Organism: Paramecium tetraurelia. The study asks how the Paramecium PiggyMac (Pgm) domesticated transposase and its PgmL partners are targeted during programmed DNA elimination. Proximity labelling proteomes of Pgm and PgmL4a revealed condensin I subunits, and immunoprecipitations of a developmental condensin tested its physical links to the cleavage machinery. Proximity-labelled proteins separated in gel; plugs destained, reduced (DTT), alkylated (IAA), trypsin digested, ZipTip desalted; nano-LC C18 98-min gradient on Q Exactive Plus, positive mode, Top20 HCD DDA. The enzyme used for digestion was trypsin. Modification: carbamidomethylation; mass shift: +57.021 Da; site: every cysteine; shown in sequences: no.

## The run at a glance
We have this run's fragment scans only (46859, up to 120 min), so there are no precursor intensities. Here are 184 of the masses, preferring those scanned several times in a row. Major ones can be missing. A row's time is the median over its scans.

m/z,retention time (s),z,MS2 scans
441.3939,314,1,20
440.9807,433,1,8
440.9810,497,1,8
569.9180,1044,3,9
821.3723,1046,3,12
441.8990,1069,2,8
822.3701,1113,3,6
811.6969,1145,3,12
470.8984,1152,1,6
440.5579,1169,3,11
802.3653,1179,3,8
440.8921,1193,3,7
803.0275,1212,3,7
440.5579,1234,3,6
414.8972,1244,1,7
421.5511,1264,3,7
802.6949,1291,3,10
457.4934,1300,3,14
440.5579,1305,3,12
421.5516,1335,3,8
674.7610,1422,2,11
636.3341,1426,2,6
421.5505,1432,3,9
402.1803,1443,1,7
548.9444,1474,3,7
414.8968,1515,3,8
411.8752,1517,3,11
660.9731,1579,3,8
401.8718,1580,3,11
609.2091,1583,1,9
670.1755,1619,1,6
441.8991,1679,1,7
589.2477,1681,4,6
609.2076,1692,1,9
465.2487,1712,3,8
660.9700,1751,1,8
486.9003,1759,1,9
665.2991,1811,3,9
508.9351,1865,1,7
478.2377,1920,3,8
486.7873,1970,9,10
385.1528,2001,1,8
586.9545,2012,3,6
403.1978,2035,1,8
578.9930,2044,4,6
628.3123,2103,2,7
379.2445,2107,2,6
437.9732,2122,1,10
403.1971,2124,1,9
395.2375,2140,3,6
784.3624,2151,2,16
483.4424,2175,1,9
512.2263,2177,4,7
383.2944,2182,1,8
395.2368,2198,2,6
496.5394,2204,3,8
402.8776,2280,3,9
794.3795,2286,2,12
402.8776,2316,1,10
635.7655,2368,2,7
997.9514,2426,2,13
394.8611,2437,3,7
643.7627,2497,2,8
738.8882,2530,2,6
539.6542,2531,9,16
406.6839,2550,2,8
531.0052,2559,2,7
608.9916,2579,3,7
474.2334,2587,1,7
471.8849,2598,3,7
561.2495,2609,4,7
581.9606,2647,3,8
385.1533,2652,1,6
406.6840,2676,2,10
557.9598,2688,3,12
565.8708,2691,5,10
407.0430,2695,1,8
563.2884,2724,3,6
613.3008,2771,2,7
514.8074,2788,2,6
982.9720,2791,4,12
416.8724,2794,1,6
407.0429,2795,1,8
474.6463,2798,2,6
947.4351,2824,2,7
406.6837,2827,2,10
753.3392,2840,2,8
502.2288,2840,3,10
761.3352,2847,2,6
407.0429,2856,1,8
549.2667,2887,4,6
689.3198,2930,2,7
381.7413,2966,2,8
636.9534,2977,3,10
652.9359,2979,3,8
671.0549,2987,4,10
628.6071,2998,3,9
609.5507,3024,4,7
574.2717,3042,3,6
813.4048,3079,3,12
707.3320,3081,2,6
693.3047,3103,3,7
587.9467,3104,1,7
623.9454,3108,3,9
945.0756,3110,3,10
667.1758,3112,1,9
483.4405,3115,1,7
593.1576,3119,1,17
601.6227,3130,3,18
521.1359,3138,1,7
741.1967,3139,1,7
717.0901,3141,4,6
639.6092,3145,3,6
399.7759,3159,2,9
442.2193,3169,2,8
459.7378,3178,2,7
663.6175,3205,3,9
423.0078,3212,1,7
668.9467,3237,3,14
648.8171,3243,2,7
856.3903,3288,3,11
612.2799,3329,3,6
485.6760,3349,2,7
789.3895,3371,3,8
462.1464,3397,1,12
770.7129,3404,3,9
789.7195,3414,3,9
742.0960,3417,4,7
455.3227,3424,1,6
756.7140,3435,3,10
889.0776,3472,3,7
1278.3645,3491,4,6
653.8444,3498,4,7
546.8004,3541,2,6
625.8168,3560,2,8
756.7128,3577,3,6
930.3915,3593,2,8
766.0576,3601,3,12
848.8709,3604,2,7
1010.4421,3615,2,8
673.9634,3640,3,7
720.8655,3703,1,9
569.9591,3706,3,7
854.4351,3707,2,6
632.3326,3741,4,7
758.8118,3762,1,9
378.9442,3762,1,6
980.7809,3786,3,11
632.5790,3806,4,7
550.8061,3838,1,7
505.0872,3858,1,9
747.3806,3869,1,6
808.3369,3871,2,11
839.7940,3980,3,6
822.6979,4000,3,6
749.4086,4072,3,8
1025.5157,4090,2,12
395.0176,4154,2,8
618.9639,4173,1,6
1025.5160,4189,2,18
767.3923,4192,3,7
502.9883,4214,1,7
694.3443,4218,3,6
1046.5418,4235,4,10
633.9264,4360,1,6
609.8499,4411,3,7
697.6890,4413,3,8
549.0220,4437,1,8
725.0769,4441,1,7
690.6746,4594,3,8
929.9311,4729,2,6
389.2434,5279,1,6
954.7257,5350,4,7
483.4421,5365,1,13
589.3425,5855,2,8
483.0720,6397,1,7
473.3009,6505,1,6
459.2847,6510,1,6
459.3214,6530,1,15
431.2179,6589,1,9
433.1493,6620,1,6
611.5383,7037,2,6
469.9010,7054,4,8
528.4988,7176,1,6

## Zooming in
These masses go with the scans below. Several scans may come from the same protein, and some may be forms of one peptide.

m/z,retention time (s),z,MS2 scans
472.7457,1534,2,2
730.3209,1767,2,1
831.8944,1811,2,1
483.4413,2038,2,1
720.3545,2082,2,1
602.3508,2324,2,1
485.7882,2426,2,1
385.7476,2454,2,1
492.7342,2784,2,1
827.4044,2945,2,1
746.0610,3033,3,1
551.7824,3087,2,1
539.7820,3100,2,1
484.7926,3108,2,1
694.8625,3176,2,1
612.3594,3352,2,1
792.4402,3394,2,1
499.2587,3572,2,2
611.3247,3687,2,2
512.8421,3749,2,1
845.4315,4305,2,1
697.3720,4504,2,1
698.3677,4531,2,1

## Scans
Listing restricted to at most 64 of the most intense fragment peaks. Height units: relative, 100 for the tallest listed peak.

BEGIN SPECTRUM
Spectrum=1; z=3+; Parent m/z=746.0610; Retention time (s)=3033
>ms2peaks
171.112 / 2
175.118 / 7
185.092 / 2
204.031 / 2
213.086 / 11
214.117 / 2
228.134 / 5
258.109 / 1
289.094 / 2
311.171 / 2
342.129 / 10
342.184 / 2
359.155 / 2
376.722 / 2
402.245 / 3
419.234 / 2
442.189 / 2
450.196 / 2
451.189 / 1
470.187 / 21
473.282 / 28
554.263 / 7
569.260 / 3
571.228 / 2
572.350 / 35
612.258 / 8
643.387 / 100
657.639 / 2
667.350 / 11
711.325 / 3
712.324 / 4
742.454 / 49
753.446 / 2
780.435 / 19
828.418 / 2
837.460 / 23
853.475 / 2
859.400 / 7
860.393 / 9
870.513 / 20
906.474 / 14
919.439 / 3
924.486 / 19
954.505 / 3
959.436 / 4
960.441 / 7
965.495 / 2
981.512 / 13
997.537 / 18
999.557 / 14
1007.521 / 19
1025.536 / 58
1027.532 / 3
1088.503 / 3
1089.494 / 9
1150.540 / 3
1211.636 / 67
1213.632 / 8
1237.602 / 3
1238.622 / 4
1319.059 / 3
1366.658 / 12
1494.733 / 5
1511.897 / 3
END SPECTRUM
Proposed peptide: ANRPDLLGSTPDEQVAVAQVR
Certainty: 0.99
From: glutathione transferase (GSPATT00028556001, A0BG54)
What each peak is: y1 (175.12) | y3 (402.25) | y4 (473.28) | y5 (572.35) | y6 (643.39) | y7 (742.45) | y8 (870.51) | y9 (999.56) | y11 (1211.64) | b3 (342.18) | b5 (554.26) | b6 (667.35) | b7 (780.44) | b8 (837.46) | b8(2+) (419.23) | b9 (924.49) | b10 (1025.54) | b13 (1366.66) | b9-H2O (906.47) | b10-H2O (1007.52) | a10 (997.54) | int(LG) (171.11) | int(PD-CO) (185.09) | int(PD) (213.09) | int(QV) (228.13) | int(EQ) (258.11) | int(PDE) (342.13) | int(PDEQ) (470.19)

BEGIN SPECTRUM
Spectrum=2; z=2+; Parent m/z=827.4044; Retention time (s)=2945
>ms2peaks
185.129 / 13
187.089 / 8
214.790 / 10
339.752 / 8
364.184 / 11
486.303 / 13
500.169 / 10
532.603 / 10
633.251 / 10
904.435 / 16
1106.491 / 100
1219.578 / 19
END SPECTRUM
Proposed peptide: ALSYISDSDSEPTIR
Certainty: 0.90
From: Thioredoxin domain-containing protein (GSPATT00000728001, A0CJP9)
What each peak is: y4 (486.30) | y8 (904.44) | y10 (1106.49) | y11 (1219.58) | b2 (185.13) | int(LSY) (364.18)

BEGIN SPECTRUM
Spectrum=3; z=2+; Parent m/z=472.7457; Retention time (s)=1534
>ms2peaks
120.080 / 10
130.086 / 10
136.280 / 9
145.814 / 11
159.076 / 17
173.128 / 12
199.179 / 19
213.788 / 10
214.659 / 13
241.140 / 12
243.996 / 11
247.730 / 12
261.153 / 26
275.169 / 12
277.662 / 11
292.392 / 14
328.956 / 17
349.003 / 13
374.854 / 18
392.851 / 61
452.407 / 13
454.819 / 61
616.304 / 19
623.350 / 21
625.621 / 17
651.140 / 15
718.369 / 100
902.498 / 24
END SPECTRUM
Proposed peptide: unassigned

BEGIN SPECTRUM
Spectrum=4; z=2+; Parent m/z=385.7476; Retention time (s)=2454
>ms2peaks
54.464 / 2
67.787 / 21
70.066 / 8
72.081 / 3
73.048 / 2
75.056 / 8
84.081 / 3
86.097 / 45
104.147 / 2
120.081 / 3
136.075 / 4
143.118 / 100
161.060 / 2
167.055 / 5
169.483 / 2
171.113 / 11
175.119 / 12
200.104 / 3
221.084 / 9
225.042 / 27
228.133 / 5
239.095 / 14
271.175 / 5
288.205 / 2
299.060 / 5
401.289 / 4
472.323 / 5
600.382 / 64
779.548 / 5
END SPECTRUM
Proposed peptide: GIGAALLR
Certainty: 0.99
From: Mitochondrial 2-oxoglutarate/malate carrier protein (GSPATT00033936001, A0C0Z3)
What each peak is: y1 (175.12) | y2 (288.21) | y3 (401.29) | y4 (472.32) | y6 (600.38) | b2 (171.11) | b3 (228.13) | y2-NH3 (271.18) | a2 (143.12) | int(GAA) (200.10) | imm L/I (86.10)

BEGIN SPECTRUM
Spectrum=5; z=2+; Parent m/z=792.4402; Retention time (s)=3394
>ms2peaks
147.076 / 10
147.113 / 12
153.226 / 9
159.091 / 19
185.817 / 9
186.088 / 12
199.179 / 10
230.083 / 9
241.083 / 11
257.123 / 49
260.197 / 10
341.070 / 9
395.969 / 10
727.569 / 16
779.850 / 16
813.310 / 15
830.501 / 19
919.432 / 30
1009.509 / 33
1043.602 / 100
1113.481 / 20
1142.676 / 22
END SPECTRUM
Proposed peptide: GQGQAVNVNTLEIIK
Certainty: 0.90
From: Mitochondrial 2-oxoglutarate/malate carrier protein (GSPATT00033936001, A0C0Z3)
What each peak is: y1 (147.11) | y2 (260.20) | y7 (830.50) | y9 (1043.60) | y10 (1142.68) | b2 (186.09) | int(GQA) (257.12)

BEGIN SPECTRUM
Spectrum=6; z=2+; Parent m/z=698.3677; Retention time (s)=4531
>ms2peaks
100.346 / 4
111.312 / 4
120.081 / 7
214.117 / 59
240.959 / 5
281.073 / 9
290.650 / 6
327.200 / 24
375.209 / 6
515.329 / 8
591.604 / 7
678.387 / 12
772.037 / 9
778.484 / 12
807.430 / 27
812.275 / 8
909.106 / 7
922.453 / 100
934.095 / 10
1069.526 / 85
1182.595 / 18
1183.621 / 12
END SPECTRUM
Proposed peptide: VNLFDEYVQLR
Certainty: 0.99
From: ELMO domain-containing protein (GSPATT00031593001, A0BS45)
What each peak is: y4 (515.33) | y5 (678.39) | y6 (807.43) | y7 (922.45) | y8 (1069.53) | y9 (1182.60) | b2 (214.12) | b3 (327.20) | imm F (120.08)

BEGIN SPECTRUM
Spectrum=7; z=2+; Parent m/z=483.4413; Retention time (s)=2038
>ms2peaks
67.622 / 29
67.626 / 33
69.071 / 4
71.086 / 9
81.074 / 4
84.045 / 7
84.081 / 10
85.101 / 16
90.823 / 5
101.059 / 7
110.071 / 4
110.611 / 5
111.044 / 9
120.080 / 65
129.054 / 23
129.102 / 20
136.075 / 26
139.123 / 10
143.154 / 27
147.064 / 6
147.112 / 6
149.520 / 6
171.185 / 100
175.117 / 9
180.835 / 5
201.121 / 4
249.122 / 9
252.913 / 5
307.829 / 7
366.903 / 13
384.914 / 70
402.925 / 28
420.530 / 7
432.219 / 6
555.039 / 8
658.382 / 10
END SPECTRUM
Proposed peptide: unassigned

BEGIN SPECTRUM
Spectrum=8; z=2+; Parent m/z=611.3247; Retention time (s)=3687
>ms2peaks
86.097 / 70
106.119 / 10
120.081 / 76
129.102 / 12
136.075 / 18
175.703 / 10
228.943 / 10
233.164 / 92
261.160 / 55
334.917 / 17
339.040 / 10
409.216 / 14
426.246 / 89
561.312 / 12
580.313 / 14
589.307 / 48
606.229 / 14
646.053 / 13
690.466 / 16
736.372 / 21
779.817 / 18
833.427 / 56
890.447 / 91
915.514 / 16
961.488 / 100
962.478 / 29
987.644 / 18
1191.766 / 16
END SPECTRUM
Proposed peptide: FLAGPFYPPGR
Certainty: 0.99
From: glutathione transferase (GSPATT00028556001, A0BG54)
What each peak is: y4 (426.25) | y5 (589.31) | y6 (736.37) | y7 (833.43) | y8 (890.45) | y9 (961.49) | b2 (261.16) | y4-NH3 (409.22) | a2 (233.16) | imm L/I (86.10) | imm F (120.08) | imm Y (136.08)

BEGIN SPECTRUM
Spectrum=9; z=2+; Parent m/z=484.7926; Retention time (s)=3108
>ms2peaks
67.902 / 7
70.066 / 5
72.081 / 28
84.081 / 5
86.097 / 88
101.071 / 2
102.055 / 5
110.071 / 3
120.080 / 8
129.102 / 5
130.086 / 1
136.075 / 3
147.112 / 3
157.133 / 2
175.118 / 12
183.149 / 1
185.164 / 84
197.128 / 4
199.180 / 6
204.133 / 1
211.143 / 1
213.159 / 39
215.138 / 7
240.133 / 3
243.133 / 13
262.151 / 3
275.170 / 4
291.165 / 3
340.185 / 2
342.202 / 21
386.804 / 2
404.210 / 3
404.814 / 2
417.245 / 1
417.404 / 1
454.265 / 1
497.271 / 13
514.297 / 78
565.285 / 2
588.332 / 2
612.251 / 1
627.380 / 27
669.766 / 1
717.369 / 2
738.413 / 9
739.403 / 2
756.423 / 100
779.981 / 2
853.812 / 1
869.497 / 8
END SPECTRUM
Proposed peptide: VIEIPLER
Certainty: 0.99
From: Uncharacterized protein (GSPATT00010372001, A0CTM1)
What each peak is: y1 (175.12) | y3 (417.25) | y4 (514.30) | y5 (627.38) | y6 (756.42) | b2 (213.16) | b3 (342.20) | y4-NH3 (497.27) | y6-H2O (738.41) | y6-NH3 (739.40) | a2 (185.16) | int(IP-CO) (183.15) | int(IP) (211.14) | int(IE-CO) (215.14) | int(IE) (243.13) | int(EIP) (340.19) | imm P (70.07) | imm V (72.08) | imm L/I (86.10) | imm E (102.06)

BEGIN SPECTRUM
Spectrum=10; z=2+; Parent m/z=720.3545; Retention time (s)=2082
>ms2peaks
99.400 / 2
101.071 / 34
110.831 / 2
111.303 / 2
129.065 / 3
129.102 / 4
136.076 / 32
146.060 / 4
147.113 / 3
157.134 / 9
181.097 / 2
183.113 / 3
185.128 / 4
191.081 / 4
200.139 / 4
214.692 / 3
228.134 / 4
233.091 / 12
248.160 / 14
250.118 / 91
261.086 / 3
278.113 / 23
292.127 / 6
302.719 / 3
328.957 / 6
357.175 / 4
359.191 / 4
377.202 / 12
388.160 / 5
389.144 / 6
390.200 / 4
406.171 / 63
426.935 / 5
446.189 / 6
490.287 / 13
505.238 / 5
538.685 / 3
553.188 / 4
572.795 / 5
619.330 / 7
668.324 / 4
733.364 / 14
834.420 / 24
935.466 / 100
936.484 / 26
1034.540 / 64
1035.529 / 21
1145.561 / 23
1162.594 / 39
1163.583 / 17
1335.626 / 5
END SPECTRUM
Proposed peptide: NYQVTTNELETK
Certainty: 0.99
From: 40S ribosomal protein S18 (GSPATT00002962001, A0DY77)
What each peak is: y1 (147.11) | y2 (248.16) | y3 (377.20) | y4 (490.29) | y5 (619.33) | y7 (834.42) | y8 (935.47) | y9 (1034.54) | y10 (1162.59) | b2 (278.11) | b3 (406.17) | b4 (505.24) | y1-H2O (129.10) | y3-H2O (359.19) | y10-NH3 (1145.56) | y10-H2O(2+) (572.80) | b2-NH3 (261.09) | b3-H2O (388.16) | b3-NH3 (389.14) | a2 (250.12) | int(QV-CO) (200.14) | int(QV) (228.13) | int(YQ) (292.13) | int(NEL) (357.18) | int(TTNE) (446.19) | imm Q (101.07) | imm Y (136.08)

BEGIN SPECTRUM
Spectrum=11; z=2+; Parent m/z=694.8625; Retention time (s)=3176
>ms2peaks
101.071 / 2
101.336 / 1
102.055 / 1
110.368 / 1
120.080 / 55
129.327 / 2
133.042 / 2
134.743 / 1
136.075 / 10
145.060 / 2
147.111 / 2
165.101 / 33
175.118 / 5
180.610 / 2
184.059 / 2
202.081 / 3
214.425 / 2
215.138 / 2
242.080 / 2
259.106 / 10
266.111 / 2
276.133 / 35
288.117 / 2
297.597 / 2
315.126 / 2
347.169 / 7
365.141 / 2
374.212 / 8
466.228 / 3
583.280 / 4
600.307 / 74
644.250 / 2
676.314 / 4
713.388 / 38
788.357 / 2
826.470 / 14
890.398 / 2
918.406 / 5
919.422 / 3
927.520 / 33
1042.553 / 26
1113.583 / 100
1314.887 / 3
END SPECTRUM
Proposed peptide: FQADTLLPEAQR
Certainty: 0.99
From: Mitochondrial 2-oxoglutarate/malate carrier protein (GSPATT00033936001, A0C0Z3)
What each peak is: y1 (175.12) | y3 (374.21) | y5 (600.31) | y6 (713.39) | y7 (826.47) | y8 (927.52) | y9 (1042.55) | y10 (1113.58) | b2 (276.13) | b3 (347.17) | y5-NH3 (583.28) | b2-NH3 (259.11) | int(TL) (215.14) | int(ADT) (288.12) | int(QAD) (315.13) | imm Q (101.07) | imm E (102.06) | imm F (120.08)

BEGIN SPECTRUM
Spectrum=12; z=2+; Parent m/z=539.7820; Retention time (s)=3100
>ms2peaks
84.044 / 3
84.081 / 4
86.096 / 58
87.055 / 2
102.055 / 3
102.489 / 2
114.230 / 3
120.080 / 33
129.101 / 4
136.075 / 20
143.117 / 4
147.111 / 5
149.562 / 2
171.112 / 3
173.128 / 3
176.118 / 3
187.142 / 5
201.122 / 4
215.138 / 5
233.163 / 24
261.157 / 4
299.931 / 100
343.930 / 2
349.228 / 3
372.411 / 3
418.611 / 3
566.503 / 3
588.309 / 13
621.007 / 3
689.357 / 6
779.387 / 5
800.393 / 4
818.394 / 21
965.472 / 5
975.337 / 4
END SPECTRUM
Proposed peptide: LFETPTGWK
Certainty: 0.90
From: Phosphoglucomutase-2 (pp63-2, O02606) (or a close relative)
What each peak is: y1 (147.11) | y7 (818.39) | y8 (965.47) | b2 (261.16) | b5 (588.31) | b6 (689.36) | y1-H2O (129.10) | y7-H2O (800.39) | a2 (233.16) | imm E-H2O (84.04) | imm K-NH3 (84.08) | imm L/I (86.10) | imm E (102.06) | imm F (120.08)

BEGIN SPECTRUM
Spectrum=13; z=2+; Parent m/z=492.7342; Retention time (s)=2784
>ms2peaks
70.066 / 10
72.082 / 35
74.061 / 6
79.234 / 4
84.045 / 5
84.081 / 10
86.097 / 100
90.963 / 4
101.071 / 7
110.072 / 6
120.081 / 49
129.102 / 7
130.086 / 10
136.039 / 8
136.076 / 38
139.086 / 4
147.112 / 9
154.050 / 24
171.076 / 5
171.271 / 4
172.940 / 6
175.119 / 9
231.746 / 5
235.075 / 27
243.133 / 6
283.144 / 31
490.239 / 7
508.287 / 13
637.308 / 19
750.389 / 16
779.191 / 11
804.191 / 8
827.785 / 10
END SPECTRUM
Proposed peptide: SM(+15.99)IFWER
Certainty: 0.70
From: Mitochondrial 2-oxoglutarate/malate carrier protein (GSPATT00033936001, A0C0Z3), if the peptide is right
What each peak is: y1 (175.12) | y3 (490.24) | y4 (637.31) | y5 (750.39) | b2 (235.08) | b2-CH4SO (171.08) | imm E-H2O (84.05) | imm L/I (86.10) | imm F (120.08)

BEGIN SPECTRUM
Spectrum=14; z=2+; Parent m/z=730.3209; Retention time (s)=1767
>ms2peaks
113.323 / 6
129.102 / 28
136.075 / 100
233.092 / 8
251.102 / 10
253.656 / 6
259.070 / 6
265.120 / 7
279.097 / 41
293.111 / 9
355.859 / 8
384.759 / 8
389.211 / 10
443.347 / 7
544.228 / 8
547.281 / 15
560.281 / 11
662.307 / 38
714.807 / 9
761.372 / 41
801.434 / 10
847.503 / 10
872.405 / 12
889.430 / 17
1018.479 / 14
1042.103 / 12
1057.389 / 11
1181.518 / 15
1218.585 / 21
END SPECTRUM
Proposed peptide: YDYEQVDSAGANK
Certainty: 0.99
From: Phosphoglucomutase-2 (pp63-2, O02606) (or a close relative)
What each peak is: y4 (389.21) | y6 (547.28) | y7 (662.31) | y8 (761.37) | y9 (889.43) | y10 (1018.48) | y11 (1181.52) | b2 (279.10) | y1-H2O (129.10) | y9-NH3 (872.41) | a2 (251.10) | int(YE) (293.11) | imm Y (136.08)

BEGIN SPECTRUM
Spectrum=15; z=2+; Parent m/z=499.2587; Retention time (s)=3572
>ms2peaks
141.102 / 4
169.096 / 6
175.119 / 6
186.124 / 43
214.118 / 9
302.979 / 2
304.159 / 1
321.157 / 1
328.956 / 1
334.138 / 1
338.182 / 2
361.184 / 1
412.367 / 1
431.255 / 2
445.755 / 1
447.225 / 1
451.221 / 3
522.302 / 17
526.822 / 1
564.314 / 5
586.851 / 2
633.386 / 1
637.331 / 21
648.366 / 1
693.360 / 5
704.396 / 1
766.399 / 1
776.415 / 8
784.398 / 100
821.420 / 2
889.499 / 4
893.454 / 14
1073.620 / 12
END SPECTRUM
Proposed peptide: NVFDALYR
Certainty: 0.99
From: Mitochondrial 2-oxoglutarate/malate carrier protein (GSPATT00033936001, A0C0Z3)
What each peak is: y1 (175.12) | y2 (338.18) | y4 (522.30) | y5 (637.33) | y6 (784.40) | b2 (214.12) | b3 (361.18) | y2-NH3 (321.16) | a2 (186.12) | int(FDA) (334.14) | int(FDAL) (447.23)
Likely co-fragmented peptide: LRPSHGQILAVQELFER (4+, m/z 499.03): y2 (304.16) | y4 (564.31) | y5 (693.36) | b7 (776.42) | y6 (821.42) | b8 (889.50) | b10 (1073.62)

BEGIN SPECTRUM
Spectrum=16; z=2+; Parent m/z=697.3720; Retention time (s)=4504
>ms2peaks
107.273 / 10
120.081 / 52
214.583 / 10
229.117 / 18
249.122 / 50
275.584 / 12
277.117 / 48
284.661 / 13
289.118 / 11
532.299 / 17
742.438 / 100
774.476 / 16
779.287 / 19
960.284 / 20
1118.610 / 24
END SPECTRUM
Proposed peptide: FEVEFPLSGQLK
Certainty: 0.90
From: Uncharacterized protein (GSPATT00010372001, A0CTM1)
What each peak is: y5 (532.30) | y7 (742.44) | b2 (277.12) | a2 (249.12) | int(EV) (229.12) | imm F (120.08)

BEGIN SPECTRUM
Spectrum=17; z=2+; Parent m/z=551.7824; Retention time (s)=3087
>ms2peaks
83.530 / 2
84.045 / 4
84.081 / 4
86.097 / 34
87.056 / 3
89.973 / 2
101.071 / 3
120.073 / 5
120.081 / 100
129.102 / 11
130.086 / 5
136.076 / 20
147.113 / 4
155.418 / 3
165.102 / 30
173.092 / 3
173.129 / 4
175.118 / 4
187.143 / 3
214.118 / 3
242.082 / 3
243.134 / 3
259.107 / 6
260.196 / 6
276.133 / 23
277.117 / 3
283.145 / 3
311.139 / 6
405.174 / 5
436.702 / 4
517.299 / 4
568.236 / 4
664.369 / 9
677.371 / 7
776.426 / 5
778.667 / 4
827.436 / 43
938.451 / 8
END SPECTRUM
Proposed peptide: FQYFEQLK
Certainty: 0.85
From: Phosphoglucomutase-2 (pp63-2, O02606) (or a close relative)
What each peak is: y1 (147.11) | y2 (260.20) | y4 (517.30) | y5 (664.37) | y6 (827.44) | b2 (276.13) | y1-H2O (129.10) | y1-NH3 (130.09) | b2-NH3 (259.11) | b7-H2O (938.45) | int(FE) (277.12) | int(YF-CO) (283.15) | int(YF) (311.14) | int(FEQ) (405.17) | imm E-H2O (84.05) | imm K-NH3 (84.08) | imm L/I (86.10) | imm Q (101.07) | imm F (120.08) | imm Y (136.08)

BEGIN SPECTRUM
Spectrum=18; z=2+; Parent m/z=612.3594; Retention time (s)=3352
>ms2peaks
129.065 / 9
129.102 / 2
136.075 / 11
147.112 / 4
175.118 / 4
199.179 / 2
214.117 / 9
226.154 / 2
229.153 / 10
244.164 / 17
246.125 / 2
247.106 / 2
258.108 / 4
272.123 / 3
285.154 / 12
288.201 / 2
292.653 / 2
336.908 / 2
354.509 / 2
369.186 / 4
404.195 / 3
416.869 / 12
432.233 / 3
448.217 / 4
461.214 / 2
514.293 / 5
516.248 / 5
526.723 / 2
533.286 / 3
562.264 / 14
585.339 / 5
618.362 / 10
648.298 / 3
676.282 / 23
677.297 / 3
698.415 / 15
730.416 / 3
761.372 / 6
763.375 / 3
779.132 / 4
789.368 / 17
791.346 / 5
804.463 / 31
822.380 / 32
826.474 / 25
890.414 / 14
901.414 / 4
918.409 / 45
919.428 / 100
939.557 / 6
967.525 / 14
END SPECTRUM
Proposed peptide: VNALQIAPELR
Certainty: 0.99
From: LisH domain-containing protein ARMC9 (GSPATT00001303001, A0CWD4)
What each peak is: y1 (175.12) | y2 (288.20) | y4 (514.29) | y6 (698.42) | y7 (826.47) | y8 (939.56) | b2 (214.12) | b3 (285.15)

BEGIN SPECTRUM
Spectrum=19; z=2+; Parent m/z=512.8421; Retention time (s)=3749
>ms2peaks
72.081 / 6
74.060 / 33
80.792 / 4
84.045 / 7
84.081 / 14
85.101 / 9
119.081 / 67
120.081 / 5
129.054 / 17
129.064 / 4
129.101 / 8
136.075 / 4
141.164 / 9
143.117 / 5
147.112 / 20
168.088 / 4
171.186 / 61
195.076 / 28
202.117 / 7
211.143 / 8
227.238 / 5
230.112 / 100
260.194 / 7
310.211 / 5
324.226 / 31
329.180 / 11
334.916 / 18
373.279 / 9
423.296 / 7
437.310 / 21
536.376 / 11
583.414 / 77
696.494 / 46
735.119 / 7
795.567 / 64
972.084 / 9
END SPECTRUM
Proposed peptide: TQVLPILIK
Certainty: 0.99
From: Uncharacterized protein (GSPATT00027019001, A0EHA4)
What each peak is: y1 (147.11) | y2 (260.19) | y3 (373.28) | y5 (583.41) | y6 (696.49) | y7 (795.57) | b2 (230.11) | b3 (329.18) | y1-H2O (129.10) | a1 (74.06) | a2 (202.12) | int(LP) (211.14) | int(VLP) (310.21) | int(LPI) (324.23) | int(VLPI) (423.30) | int(LPIL) (437.31) | imm V (72.08) | imm Q-NH3 (84.05) | imm K-NH3 (84.08)

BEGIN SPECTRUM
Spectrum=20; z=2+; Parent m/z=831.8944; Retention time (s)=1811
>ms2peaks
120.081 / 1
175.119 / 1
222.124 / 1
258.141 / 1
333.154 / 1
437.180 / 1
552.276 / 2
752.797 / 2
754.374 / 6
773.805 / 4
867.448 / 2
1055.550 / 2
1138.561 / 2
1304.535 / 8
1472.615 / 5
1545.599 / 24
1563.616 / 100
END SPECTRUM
Proposed peptide: FGQQM(+15.99)STITTNYQK
Certainty: 0.90
From: Proteasome subunit beta (GSPATT00011267001, A0CXW8)
What each peak is: y4 (552.28) | y6 (754.37) | y7 (867.45) | y9 (1055.55) | b3 (333.15) | y2-NH3 (258.14) | imm F (120.08)

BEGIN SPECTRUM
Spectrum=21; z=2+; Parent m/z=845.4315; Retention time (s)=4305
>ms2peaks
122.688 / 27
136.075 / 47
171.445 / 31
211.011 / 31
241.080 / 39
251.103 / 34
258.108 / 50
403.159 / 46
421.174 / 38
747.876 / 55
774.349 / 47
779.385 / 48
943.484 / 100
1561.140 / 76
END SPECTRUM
Proposed peptide: EQYINVPIYYM(+15.99)IK
Certainty: 0.90
From: Uncharacterized protein (GSPATT00027019001, A0EHA4)
What each peak is: y7 (943.48) | b2 (258.11) | b3 (421.17) | b2-NH3 (241.08) | b3-H2O (403.16) | imm Y (136.08)

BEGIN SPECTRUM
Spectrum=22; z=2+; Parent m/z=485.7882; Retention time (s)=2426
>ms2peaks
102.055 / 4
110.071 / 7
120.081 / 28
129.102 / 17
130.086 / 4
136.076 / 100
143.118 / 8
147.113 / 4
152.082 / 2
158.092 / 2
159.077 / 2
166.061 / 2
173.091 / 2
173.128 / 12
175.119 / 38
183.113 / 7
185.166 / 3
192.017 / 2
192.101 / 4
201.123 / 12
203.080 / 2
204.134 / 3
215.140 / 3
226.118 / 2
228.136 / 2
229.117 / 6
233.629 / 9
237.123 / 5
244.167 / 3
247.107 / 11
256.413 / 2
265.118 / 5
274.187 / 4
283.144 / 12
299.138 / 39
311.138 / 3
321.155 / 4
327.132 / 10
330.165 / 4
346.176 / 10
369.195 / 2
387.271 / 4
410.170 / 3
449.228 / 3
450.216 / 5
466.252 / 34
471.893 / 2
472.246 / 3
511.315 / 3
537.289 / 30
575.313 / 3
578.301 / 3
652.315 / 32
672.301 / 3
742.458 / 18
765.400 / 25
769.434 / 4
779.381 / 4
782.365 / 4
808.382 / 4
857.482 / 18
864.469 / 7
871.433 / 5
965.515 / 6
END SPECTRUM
Proposed peptide: IDGNAILVR
Certainty: 0.75
From: Endonuclease/exonuclease/phosphatase domain-containing protein (GSPATT00023588001, A0E544), if the peptide is right
What each peak is: y1 (175.12) | y2 (274.19) | y3 (387.27) | y7 (742.46) | y8 (857.48) | b2 (229.12) | y1-NH3 (158.09) | a2 (201.12)
Likely co-fragmented peptide: YYYTVIDAPGHR (3+, m/z 485.57): b2 (327.13) | y4 (466.25) | y5 (537.29) | y6 (652.32) | y7 (765.40) | y8 (864.47) | y9 (965.52)

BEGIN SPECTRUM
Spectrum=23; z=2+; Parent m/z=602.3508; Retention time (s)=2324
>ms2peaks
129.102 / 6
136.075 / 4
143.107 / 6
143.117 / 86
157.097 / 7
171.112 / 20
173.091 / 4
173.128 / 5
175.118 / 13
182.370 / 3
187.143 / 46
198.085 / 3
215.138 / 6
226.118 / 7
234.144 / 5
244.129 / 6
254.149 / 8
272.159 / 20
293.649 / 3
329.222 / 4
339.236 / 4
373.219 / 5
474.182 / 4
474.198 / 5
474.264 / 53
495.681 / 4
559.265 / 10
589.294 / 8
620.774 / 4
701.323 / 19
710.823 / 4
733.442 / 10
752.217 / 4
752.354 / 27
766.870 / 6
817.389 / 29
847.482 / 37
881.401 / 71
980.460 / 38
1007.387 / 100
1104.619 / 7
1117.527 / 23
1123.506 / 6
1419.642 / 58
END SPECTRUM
Proposed peptide: VGSINSTVLVSK
Certainty: 0.90
From: Uncharacterized protein (GSPATT00014032001, A0D7P8)
What each peak is: y2 (234.14) | y7 (733.44) | y8 (847.48) | y11 (1104.62) | b2 (157.10) | b3 (244.13) | b3-H2O (226.12) | a2 (129.10)

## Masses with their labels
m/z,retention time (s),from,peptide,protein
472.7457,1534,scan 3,unknown,-
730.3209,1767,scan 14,YDYEQVDSAGANK,pp63-2 (or a close relative)
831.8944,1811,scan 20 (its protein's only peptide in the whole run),FGQQM(+15.99)STITTNYQK,Proteasome subunit beta (A0CXW8) (rests on one peptide)
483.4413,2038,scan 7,unknown,-
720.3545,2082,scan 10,NYQVTTNELETK,40S ribosomal protein S18 (A0DY77)
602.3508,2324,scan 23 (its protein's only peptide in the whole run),VGSINSTVLVSK,Uncharacterized protein (A0D7P8) (rests on one peptide)
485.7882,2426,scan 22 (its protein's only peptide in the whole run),IDGNAILVR (uncertain),"Endonuclease/exonuclease/phosphatase domain-containing protein (A0E544), if the peptide is right (rests on one peptide)"
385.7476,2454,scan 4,GIGAALLR,Mitochondrial 2-oxoglutarate/malate carrier protein (A0C0Z3)
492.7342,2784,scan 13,SM(+15.99)IFWER (uncertain),"Mitochondrial 2-oxoglutarate/malate carrier protein (A0C0Z3), if the peptide is right"
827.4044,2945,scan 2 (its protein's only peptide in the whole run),ALSYISDSDSEPTIR,Thioredoxin domain-containing protein (A0CJP9) (rests on one peptide)
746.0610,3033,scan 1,ANRPDLLGSTPDEQVAVAQVR,glutathione transferase (A0BG54)
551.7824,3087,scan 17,FQYFEQLK,pp63-2 (or a close relative)
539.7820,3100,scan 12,LFETPTGWK,pp63-2 (or a close relative)
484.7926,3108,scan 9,VIEIPLER,Uncharacterized protein (A0CTM1)
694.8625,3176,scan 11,FQADTLLPEAQR,Mitochondrial 2-oxoglutarate/malate carrier protein (A0C0Z3)
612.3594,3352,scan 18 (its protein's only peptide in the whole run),VNALQIAPELR,LisH domain-containing protein ARMC9 (A0CWD4) (rests on one peptide)
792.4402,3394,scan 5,GQGQAVNVNTLEIIK,Mitochondrial 2-oxoglutarate/malate carrier protein (A0C0Z3)
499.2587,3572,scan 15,NVFDALYR,Mitochondrial 2-oxoglutarate/malate carrier protein (A0C0Z3)
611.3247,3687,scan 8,FLAGPFYPPGR,glutathione transferase (A0BG54)
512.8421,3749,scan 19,TQVLPILIK,Uncharacterized protein (A0EHA4)
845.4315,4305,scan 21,EQYINVPIYYM(+15.99)IK,Uncharacterized protein (A0EHA4)
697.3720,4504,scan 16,FEVEFPLSGQLK,Uncharacterized protein (A0CTM1)
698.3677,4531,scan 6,VNLFDEYVQLR,ELMO domain-containing protein (A0BS45)

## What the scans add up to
- Scans 1 and 8: 2 peptides of glutathione transferase (GSPATT00028556001, A0BG54). These scans cover residues 82-102 and 207-217 of its 222 residues.
- Scans 4, 5, 11 and 15: 4 peptides of Mitochondrial 2-oxoglutarate/malate carrier protein (GSPATT00033936001, A0C0Z3). These scans cover residues 43-57, 71-78, 135-146 and 151-158 of its 305 residues. Scan 13 may belong here too.
- Scans 9 and 16: 2 peptides of Uncharacterized protein (GSPATT00010372001, A0CTM1). These scans cover residues 247-254 and 364-375 of its 442 residues.
- Scans 12, 14 and 17: 3 peptides of Phosphoglucomutase-2 (pp63-2, O02606). These scans cover residues 368-376, 450-462 and 471-478 of its 572 residues. Each could also come from a close relative.
- Scans 19 and 21: 2 peptides of Uncharacterized protein (GSPATT00027019001, A0EHA4). These scans cover residues 32-40 and 162-174 of its 204 residues.